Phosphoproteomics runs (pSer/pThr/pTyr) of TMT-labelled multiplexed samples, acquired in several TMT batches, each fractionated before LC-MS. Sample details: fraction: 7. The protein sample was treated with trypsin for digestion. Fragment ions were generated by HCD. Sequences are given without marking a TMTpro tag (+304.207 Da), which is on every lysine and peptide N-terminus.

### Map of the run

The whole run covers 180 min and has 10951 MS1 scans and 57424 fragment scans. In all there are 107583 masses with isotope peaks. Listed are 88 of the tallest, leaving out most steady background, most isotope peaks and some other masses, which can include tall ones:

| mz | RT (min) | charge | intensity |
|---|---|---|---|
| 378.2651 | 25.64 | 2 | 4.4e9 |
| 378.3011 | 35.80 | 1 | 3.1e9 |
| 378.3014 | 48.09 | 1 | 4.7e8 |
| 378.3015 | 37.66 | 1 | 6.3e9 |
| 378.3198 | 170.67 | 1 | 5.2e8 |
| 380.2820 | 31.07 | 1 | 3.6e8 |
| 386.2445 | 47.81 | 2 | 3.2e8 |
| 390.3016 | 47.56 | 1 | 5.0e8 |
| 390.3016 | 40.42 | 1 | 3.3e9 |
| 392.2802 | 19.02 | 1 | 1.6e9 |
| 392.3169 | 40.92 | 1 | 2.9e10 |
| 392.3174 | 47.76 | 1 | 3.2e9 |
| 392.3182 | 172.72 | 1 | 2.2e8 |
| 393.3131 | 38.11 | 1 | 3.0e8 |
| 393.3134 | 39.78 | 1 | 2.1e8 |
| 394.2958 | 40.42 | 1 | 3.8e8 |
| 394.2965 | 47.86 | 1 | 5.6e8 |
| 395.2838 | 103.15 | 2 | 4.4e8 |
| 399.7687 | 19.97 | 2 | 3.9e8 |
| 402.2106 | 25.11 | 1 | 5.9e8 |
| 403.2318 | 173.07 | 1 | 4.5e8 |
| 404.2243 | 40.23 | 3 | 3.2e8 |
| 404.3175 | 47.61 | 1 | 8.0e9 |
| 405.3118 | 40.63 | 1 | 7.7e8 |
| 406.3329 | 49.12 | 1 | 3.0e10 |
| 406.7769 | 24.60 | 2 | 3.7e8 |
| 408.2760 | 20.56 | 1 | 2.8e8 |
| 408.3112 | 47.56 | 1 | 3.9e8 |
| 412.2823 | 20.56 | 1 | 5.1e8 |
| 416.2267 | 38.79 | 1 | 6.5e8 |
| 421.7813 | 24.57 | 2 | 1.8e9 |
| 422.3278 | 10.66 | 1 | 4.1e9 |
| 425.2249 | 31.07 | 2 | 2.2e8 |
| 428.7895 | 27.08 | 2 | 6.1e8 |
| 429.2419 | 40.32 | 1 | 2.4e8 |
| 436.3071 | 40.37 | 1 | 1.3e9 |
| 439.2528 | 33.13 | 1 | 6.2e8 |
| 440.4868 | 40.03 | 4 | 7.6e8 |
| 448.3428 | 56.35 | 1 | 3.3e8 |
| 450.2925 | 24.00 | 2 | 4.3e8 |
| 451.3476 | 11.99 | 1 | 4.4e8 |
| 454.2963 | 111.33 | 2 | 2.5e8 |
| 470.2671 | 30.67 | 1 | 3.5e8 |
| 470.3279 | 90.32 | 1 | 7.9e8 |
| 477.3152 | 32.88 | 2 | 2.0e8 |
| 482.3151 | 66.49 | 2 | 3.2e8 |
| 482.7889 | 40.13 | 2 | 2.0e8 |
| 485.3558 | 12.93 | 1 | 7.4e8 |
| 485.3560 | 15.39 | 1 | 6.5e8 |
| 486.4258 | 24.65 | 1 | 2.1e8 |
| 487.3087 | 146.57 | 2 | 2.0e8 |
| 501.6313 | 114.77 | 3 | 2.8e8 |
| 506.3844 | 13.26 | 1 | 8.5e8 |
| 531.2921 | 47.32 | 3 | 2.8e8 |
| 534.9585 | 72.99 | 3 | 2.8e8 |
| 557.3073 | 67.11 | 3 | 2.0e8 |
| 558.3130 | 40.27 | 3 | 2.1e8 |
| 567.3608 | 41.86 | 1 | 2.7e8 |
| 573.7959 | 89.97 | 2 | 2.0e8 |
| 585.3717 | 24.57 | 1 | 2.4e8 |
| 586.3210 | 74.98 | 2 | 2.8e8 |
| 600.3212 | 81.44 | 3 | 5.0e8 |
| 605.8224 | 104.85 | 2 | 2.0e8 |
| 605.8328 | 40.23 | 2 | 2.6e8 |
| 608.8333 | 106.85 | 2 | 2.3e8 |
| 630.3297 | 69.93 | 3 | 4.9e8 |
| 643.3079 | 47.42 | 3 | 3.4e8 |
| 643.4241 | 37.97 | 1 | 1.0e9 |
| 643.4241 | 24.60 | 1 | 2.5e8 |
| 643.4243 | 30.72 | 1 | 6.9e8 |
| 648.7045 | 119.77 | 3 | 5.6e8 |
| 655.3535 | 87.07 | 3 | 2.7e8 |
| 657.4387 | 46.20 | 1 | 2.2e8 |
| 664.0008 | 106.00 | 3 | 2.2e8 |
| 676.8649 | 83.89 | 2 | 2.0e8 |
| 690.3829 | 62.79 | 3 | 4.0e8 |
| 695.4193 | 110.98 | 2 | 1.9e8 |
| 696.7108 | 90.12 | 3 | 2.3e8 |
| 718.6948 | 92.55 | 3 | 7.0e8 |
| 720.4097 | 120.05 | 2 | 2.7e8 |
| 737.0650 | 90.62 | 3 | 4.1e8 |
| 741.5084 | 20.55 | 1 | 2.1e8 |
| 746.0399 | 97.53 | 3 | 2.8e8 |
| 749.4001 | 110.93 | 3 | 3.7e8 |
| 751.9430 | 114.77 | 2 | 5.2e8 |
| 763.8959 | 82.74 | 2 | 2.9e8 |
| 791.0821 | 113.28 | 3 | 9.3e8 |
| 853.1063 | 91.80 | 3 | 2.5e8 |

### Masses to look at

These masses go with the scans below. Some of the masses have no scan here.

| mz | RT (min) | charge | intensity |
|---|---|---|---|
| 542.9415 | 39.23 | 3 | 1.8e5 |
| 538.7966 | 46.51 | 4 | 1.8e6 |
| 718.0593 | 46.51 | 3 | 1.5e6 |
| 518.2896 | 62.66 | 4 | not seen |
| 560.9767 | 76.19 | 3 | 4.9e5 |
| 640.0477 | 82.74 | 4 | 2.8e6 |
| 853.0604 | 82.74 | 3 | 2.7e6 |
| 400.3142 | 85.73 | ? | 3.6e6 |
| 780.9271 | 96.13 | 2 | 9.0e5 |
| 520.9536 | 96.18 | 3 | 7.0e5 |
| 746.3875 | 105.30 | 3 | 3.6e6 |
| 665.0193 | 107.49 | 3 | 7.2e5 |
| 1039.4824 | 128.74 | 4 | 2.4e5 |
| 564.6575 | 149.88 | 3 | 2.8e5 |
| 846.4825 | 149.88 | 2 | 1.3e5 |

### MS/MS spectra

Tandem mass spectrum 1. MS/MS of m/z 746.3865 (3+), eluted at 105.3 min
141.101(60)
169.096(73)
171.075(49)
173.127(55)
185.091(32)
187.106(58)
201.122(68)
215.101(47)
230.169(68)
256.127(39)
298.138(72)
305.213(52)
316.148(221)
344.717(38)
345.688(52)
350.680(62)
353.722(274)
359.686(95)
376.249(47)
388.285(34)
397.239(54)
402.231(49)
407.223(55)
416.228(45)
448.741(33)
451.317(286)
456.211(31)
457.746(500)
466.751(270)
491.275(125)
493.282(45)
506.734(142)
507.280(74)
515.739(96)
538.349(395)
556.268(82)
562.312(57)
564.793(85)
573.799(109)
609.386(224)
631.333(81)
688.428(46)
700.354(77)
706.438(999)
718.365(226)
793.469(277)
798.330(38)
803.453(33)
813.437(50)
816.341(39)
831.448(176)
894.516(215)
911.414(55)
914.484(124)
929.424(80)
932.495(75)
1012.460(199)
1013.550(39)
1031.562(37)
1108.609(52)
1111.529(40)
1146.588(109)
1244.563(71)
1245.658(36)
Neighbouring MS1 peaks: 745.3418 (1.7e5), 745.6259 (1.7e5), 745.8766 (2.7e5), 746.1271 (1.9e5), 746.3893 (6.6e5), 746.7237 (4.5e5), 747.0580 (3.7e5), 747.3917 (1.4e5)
Putative peptide: ADAS(+79.97)SLTVDVTSPASK (fairly high) / ADASS(+79.97)LTVDVTSPASK (very low)
Annotation for the first candidate: internal PA-CO (141.101) | internal PA (169.096) | internal SL-CO (173.127) | internal SP (185.091) | internal VD-CO (187.106) | internal SL (201.122) | internal VD (215.101) | internal SPA (256.127) | internal TVD-H2O (298.138) | tag ion (305.213) | internal TVD (316.148) | y4-H2O++ (344.717) | y4++ (353.722) | b1+ (376.249) | y5++ (397.239) | y1+ (451.317) | b2+ (491.275) | y2+ (538.349) | b3+ (562.312) | y3+ (609.386) | b4-H3PO4+ (631.333) | y4-H2O+ (688.428) | y4+ (706.438) | b5-H3PO4+ (718.365) | y5+ (793.469) | b5-H2O+ (798.330) | b5+ (816.341) | b6-H3PO4+ (831.448) | y6+ (894.516) | b6-H2O+ (911.414) | b6+ (929.424) | b7-H3PO4+ (932.495) | b7-H2O+ (1012.460) | b8-H3PO4+ (1031.562) | y8+ (1108.609) | b8-H2O+ (1111.529) | b9-H3PO4+ (1146.588) | b9+ (1244.563) | b10-H3PO4+ (1245.658)

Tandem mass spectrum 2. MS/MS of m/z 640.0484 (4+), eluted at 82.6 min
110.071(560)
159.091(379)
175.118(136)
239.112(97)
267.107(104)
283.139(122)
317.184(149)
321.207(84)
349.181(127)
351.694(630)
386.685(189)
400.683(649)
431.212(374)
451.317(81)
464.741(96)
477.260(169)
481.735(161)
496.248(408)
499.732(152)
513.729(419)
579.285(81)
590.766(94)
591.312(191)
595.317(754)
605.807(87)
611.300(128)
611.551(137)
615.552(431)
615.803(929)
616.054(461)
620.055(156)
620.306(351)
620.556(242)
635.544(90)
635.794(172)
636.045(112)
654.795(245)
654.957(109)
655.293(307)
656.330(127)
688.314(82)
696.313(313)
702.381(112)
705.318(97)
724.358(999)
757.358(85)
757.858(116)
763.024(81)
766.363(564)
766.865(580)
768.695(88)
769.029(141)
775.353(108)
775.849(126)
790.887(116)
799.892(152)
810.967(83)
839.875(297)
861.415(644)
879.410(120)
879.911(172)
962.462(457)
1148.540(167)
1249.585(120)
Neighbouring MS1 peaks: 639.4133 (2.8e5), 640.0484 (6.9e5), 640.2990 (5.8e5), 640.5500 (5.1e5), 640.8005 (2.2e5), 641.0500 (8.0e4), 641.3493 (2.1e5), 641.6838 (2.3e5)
Putative peptide: GDRS(+79.97)PEPGQTWTHEVFSSR (high)
Annotation: Imm-H (110.071) | Imm-W (159.091) | y1+ (175.118) | internal TH (239.112) | internal HE (267.107) | internal PGQ (283.139) | b3++ (317.184) | y3+ (349.181) | b4-H3PO4++ (351.694) | b4++ (400.683) | y7++ (431.212) | b6-H3PO4++ (464.741) | b2+ (477.260) | y8++ (481.735) | y4+ (496.248) | b6++ (513.729) | b8++ (590.766) | y5+ (595.317) | b9-H3PO4++ (605.807) | precursor-H3PO4++++ (615.552) | precursor-H3PO4++++ M+1 (615.803) | precursor-H3PO4++++ M+2 (616.054) | precursor-H2O++++ (635.544) | precursor-NH3++++ (635.794) | precursor-NH3++++ M+1 (636.045) | b9++ (654.795) | b14+++ (654.957) | b9++ M+1 (655.293) | b10-H3PO4++ (656.330) | b10-H2O++ (696.313) | b4-H3PO4+ (702.381) | b10++ (705.318) | y6+ (724.358) | y13-H2O++ (757.358) | y13-H2O++ M+1 (757.858) | y13++ (766.363) | y13++ M+1 (766.865) | b12-H3PO4++ (799.892) | b12-H2O++ (839.875) | y7+ (861.415) | y15++ (879.410) | y15++ M+1 (879.911) | y8+ (962.462) | y9+ (1148.540) | y10+ (1249.585)

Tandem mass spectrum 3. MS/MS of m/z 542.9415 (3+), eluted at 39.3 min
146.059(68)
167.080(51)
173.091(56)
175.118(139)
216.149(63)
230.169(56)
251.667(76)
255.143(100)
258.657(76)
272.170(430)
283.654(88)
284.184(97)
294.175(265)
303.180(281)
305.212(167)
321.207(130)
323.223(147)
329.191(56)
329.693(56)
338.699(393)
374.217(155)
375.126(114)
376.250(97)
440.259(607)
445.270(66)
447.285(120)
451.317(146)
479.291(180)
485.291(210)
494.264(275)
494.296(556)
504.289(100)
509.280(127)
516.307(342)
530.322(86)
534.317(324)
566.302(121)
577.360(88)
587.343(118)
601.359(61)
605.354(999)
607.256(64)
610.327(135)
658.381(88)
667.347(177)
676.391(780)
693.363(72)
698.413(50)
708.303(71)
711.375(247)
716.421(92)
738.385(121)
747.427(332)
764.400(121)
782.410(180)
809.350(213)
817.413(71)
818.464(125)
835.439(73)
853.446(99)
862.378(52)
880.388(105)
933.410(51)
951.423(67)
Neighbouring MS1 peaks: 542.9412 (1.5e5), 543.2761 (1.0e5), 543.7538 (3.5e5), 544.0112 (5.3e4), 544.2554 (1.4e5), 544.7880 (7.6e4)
Putative peptide: AASAAAATTS(+79.97)PAPR (high)
Annotation: internal AT (173.091) | y1+ (175.118) | y2-NH3+ (255.143) | y2+ (272.170) | tag ion (305.212) | b1+ (376.250) | y4+ (440.259) | b2+ (447.285) | y5-H3PO4+ (509.280) | b3-H2O+ (516.307) | b3+ (534.317) | a4+ (577.360) | b4-H2O+ (587.343) | b4+ (605.354) | y5+ (607.256) | y6-H3PO4+ (610.327) | b5-H2O+ (658.381) | b5+ (676.391) | y6+ (708.303) | y7-H3PO4+ (711.375) | b6+ (747.427) | y8-H3PO4+ (782.410) | y7+ (809.350) | b7+ (818.464) | y9-H3PO4+ (853.446) | y8-H2O+ (862.378) | y8+ (880.388) | y9-H2O+ (933.410) | y9+ (951.423)

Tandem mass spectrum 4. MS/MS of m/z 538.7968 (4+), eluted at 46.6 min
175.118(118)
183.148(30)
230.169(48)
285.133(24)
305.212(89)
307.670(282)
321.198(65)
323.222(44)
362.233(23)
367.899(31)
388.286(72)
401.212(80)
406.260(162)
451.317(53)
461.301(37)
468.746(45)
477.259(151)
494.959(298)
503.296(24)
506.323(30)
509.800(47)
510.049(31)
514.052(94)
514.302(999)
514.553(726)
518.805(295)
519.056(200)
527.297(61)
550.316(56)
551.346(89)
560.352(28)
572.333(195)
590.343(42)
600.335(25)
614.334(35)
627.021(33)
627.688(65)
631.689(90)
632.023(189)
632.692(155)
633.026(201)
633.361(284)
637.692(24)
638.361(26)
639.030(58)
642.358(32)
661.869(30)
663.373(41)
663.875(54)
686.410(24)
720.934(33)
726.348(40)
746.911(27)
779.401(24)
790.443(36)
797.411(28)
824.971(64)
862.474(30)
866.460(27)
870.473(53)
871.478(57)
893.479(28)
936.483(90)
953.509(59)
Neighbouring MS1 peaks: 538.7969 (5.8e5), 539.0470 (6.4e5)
Putative peptide: TPS(+79.97)PKPLEGRPER (high)
Annotation: y1+ (175.118) | tag ion (305.212) | y5++ (307.670) | y3+ (401.212) | b1+ (406.260) | y8-NH3++ (468.746) | y8++ (477.259) | y10+++ (494.959) | precursor-H3PO4++++ (514.302) | precursor-H3PO4++++ M+1 (514.553) | b5-H3PO4++ (551.346) | b3-H3PO4+ (572.333) | b5++ (600.335) | y5+ (614.334) | b8-H3PO4++ (720.934) | y6-NH3+ (726.348) | y12-H3PO4++ (824.971) | y8-NH3+ (936.483) | y8+ (953.509)

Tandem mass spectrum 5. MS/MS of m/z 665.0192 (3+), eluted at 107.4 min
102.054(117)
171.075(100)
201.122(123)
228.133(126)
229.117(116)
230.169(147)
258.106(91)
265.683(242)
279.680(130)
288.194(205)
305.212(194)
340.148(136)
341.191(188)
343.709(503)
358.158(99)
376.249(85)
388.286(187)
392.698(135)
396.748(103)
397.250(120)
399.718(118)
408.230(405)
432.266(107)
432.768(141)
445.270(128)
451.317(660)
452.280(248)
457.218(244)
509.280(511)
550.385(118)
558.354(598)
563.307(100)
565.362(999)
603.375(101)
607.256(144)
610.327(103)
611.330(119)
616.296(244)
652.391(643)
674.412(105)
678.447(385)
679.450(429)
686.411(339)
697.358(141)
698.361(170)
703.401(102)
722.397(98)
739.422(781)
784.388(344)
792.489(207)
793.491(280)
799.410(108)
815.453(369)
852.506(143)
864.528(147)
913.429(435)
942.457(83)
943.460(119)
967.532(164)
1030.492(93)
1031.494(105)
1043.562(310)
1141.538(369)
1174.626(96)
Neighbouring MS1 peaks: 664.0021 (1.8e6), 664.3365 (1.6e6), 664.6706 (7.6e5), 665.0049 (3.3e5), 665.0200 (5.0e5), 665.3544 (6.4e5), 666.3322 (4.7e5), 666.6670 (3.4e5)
Putative peptide: AS(+79.97)LQELDLSSNK (high)
Annotation: Imm-E (102.054) | internal LS (201.122) | internal LD (229.117) | internal QE (258.106) | tag ion (305.212) | internal ELD-H2O (340.148) | internal ELD (358.158) | b1+ (376.249) | b2-H3PO4+ (445.270) | y1+ (451.317) | b3-H3PO4+ (558.354) | y2+ (565.362) | y3+ (652.391) | b4-H3PO4+ (686.411) | y4-NH3+ (722.397) | y4+ (739.422) | b4+ (784.388) | b5-H3PO4+ (815.453) | y5+ (852.506) | b5+ (913.429) | y6+ (967.532) | b7-H3PO4+ (1043.562) | b7+ (1141.538)

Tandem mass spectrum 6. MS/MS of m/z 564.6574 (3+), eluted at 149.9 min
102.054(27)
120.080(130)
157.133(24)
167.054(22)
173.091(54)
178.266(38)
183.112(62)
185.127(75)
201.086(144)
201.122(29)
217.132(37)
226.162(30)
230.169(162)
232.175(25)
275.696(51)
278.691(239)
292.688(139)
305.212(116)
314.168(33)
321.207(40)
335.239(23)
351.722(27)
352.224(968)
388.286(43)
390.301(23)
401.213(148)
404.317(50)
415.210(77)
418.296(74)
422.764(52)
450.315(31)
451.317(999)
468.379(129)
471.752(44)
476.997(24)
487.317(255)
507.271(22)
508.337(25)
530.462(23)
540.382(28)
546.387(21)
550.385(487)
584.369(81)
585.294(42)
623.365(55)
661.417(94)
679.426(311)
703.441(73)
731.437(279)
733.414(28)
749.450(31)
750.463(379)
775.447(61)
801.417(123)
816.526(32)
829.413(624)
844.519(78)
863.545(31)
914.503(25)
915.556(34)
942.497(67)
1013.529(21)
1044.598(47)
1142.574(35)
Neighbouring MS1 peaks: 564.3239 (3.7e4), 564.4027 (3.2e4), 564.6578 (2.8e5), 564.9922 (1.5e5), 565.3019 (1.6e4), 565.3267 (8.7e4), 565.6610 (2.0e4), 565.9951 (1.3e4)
Putative peptide: LS(+79.97)PFLAEVK (high)
Annotation: Imm-E (102.054) | Imm-F (120.080) | internal LA-CO (157.133) | internal AE-CO (173.091) | internal LA (185.127) | internal AE (201.086) | y1++ (226.162) | y2++ (275.696) | tag ion (305.212) | internal LAE (314.168) | a1+ (390.301) | b1+ (418.296) | y1+ (451.317) | b2-H3PO4+ (487.317) | y2+ (550.385) | b3-H3PO4+ (584.369) | b2+ (585.294) | y3-H2O+ (661.417) | y3+ (679.426) | b4-H3PO4+ (731.437) | y4+ (750.463) | a4+ (801.417) | b4+ (829.413) | b5-H3PO4+ (844.519) | y5+ (863.545) | a5+ (914.503) | b6-H3PO4+ (915.556) | b5+ (942.497) | b6+ (1013.529) | b7-H3PO4+ (1044.598) | b7+ (1142.574)

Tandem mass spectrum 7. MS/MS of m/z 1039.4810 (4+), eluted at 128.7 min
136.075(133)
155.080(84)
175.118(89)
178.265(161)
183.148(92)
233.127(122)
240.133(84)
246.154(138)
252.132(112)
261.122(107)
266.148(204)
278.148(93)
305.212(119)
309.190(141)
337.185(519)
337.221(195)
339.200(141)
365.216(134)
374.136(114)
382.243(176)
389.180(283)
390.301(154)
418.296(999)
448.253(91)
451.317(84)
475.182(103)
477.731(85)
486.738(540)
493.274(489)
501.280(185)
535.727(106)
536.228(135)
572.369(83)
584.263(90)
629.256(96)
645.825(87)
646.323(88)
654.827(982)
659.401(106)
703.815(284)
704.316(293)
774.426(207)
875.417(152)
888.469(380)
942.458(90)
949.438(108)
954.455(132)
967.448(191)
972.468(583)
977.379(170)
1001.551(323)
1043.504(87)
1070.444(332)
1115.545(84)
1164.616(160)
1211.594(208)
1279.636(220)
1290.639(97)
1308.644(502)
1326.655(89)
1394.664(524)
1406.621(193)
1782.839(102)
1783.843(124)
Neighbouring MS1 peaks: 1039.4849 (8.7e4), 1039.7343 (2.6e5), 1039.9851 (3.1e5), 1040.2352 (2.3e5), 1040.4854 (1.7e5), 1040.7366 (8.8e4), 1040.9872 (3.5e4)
Putative peptide: LPGSDNLYDDPYQPEM(+15.99)TPGPLQPPAAPPTSTSSS(+79.97)AR (very low) / LPGSDNLYDDPYQPEM(+15.99)TPGPLQPPAAPPTS(+79.97)TSSSAR (very low) / LPGSDNLYDDPYQPEM(+15.99)TPGPLQPPAAPPTSTS(+79.97)SSAR (very low) / LPGSDNLYDDPYQPEM(+15.99)TPGPLQPPAAPPTSTSS(+79.97)SAR (very low)
Annotation for the first candidate: Imm-Y (136.075) | internal PG (155.080) | y1+ (175.118) | internal PY-CO (233.127) | internal PAA (240.133) | y2+ (246.154) | internal PGP (252.132) | internal PY (261.122) | internal PPA (266.148) | tag ion (305.212) | internal PPAA (337.185) | internal PLQ (339.200) | internal PGPL (365.216) | internal PEM(+15.99) (374.136) | internal PYQ (389.180) | a1+ (390.301) | b1+ (418.296) | internal PEM(+15.99)T (475.182) | y10-H3PO4++ (486.738) | internal PGPLQ (493.274) | y10++ (535.727) | y10++ M+1 (536.228) | b3+ (572.369) | internal PGSDNL (584.263) | internal PEM(+15.99)TPG (629.256) | y14-H3PO4++ (654.827) | b4+ (659.401) | y14++ (703.815) | y14++ M+1 (704.316) | b5+ (774.426) | y9-H3PO4+ (875.417) | b6+ (888.469) | y10-H3PO4+ (972.468) | b7+ (1001.551) | y11-H3PO4+ (1043.504) | y10+ (1070.444) | b8+ (1164.616) | y13-H3PO4+ (1211.594) | b9+ (1279.636) | y14-H3PO4+ (1308.644) | b10+ (1394.664) | y14+ (1406.621) | b13+ (1782.839) | b13+ M+1 (1783.843)

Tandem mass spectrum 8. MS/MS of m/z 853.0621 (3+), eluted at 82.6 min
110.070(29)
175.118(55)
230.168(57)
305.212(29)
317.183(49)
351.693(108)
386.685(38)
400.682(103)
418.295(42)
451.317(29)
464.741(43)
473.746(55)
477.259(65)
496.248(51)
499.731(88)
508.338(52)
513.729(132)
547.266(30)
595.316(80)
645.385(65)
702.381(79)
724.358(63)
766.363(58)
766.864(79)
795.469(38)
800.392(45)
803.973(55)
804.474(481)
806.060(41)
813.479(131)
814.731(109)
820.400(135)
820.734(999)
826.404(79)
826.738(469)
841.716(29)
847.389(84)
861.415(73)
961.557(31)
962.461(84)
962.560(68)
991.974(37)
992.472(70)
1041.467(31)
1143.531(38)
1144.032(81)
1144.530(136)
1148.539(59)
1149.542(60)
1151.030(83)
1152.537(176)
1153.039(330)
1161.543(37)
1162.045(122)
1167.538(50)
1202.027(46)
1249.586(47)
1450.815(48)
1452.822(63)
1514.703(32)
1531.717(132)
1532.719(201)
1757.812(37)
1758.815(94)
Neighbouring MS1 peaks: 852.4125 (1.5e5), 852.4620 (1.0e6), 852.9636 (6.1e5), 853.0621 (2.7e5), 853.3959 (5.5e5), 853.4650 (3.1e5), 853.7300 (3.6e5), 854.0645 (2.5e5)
Same neutral mass as scan 2, in a different charge state and at about the same time. Shared peaks include that scan's y4+, y5+, y6+, y7+, y8+, y9+, y10+ and y13++.
Putative peptide: GDRS(+79.97)PEPGQTWTHEVFSSR (high)
Annotation: Imm-H (110.070) | y1+ (175.118) | tag ion (305.212) | b3++ (317.183) | b4-H3PO4++ (351.693) | b4++ (400.682) | b6-H3PO4++ (464.741) | b2+ (477.259) | y4+ (496.248) | b6++ (513.729) | y5+ (595.316) | b4-H3PO4+ (702.381) | y6+ (724.358) | y13++ (766.363) | y13++ M+1 (766.864) | precursor-H3PO4+++ (820.400) | precursor-NH3+++ (847.389) | y7+ (861.415) | y8+ (962.461) | y17-H3PO4++ (991.974) | y17-H3PO4++ M+1 (992.472) | y9+ (1148.539) | y9+ M+1 (1149.542) | y10+ (1249.586) | y13-NH3+ (1514.703) | y13+ (1531.717) | y13+ M+1 (1532.719) | y15+ (1757.812)

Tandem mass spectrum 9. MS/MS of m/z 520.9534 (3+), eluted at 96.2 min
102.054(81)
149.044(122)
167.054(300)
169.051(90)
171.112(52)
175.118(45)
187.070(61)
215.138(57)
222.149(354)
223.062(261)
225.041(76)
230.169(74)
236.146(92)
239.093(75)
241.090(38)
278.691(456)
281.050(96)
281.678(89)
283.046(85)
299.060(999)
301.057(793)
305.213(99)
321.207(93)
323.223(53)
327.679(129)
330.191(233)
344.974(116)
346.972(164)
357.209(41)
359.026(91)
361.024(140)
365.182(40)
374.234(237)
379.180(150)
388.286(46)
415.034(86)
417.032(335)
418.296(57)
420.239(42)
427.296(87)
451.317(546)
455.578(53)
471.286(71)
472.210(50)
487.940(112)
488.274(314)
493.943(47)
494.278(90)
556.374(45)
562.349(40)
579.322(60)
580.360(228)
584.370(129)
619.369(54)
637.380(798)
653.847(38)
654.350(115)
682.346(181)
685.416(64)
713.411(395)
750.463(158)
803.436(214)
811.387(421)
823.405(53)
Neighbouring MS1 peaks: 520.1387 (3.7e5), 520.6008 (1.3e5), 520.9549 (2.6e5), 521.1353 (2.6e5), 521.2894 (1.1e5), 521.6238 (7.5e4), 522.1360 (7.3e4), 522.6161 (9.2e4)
Putative peptide: S(+79.97)PLELGEK (high)
Annotation: Imm-E (102.054) | y2-H2O++ (281.678) | tag ion (305.213) | y1+ (451.317) | b2-H3PO4+ (471.286) | b1+ (472.210) | y2-H2O+ (562.349) | y2+ (580.360) | b3-H3PO4+ (584.370) | y3-H2O+ (619.369) | y3+ (637.380) | a3+ (654.350) | b3+ (682.346) | b4-H3PO4+ (713.411) | y4+ (750.463) | b4+ (811.387)

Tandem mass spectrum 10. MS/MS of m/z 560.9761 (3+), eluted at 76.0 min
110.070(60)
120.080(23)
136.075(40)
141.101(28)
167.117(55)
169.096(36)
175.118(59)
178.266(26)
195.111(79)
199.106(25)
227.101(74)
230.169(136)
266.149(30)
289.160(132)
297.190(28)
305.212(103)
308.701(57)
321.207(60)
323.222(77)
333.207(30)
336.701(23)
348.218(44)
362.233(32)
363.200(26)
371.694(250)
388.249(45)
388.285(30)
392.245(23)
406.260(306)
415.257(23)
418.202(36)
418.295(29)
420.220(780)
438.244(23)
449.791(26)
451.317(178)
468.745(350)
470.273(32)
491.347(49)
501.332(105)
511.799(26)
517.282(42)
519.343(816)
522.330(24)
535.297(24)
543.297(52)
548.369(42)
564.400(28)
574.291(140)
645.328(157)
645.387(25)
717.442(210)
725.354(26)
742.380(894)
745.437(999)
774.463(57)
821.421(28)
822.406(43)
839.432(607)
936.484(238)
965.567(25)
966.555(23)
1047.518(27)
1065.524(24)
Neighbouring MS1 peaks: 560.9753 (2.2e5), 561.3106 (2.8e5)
Putative peptide: TLPEPPPAGVENR (high)
Annotation: internal PA-CO (141.101) | internal PP-CO (167.117) | internal PA (169.096) | y1+ (175.118) | internal PP (195.111) | internal PE-CO (199.106) | internal PE (227.101) | internal PPA (266.149) | y2+ (289.160) | tag ion (305.212) | internal PPPA (363.200) | y7++ (371.694) | b1+ (406.260) | y3+ (418.202) | y8++ (420.220) | y9++ (468.745) | a2+ (491.347) | b2-H2O+ (501.332) | b2+ (519.343) | y5+ (574.291) | y6+ (645.328) | a4+ (717.442) | y7-NH3+ (725.354) | y7+ (742.380) | b4+ (745.437) | y8-H2O+ (821.421) | y8-NH3+ (822.406) | y8+ (839.432) | y9+ (936.484) | y10-H2O+ (1047.518) | y10+ (1065.524)

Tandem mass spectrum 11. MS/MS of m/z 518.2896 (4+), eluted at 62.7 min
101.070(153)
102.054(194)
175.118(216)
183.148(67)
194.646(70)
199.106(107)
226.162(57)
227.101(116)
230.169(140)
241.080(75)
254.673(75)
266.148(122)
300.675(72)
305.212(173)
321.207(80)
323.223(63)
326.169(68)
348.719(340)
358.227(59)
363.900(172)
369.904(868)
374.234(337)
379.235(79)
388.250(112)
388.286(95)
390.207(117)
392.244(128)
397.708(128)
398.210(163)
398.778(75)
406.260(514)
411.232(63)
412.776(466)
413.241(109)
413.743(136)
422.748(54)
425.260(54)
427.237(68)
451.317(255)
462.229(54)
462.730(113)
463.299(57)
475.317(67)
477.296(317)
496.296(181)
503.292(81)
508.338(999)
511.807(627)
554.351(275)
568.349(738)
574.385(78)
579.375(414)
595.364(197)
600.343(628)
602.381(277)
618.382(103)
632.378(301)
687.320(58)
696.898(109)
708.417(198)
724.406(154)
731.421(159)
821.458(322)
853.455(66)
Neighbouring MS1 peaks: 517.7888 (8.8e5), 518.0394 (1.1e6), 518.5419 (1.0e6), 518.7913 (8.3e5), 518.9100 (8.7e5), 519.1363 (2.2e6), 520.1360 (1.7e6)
Putative peptide: SKES(+79.97)LQEAGK picked at isotope +1 (high)
Annotation: Imm-Q (101.070) | Imm-E (102.054) | y1++ (226.162) | y2++ (254.673) | tag ion (305.212) | b1+ (392.244) | b2++ (412.776) | y1+ (451.317) | b3++ (477.296) | y2+ (508.338) | b4-H3PO4++ (511.807) | b5-H3PO4++ (568.349) | y3+ (579.375) | b6-H3PO4++ (632.378) | b7-H3PO4++ (696.898) | y4+ (708.417)

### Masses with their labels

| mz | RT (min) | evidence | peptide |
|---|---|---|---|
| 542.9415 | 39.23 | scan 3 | AASAAAATTS(+79.97)PAPR |
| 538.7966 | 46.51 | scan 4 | TPS(+79.97)PKPLEGRPER |
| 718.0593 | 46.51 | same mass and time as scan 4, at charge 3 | TPS(+79.97)PKPLEGRPER |
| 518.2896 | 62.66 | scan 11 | SKES(+79.97)LQEAGK picked at isotope +1 |
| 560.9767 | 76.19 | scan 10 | TLPEPPPAGVENR |
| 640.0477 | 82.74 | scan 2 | GDRS(+79.97)PEPGQTWTHEVFSSR |
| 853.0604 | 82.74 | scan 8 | GDRS(+79.97)PEPGQTWTHEVFSSR |
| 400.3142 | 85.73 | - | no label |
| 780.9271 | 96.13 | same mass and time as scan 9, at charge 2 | S(+79.97)PLELGEK |
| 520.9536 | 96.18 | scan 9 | S(+79.97)PLELGEK |
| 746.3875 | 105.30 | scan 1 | ADAS(+79.97)SLTVDVTSPASK (site uncertain) |
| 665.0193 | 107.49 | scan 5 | AS(+79.97)LQELDLSSNK |
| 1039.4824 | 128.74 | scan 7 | LPGSDNLYDDPYQPEM(+15.99)TPGPLQPPAAPPTSTSSS(+79.97)AR (only a guess) |
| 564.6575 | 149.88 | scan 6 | LS(+79.97)PFLAEVK |
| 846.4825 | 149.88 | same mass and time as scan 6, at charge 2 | LS(+79.97)PFLAEVK |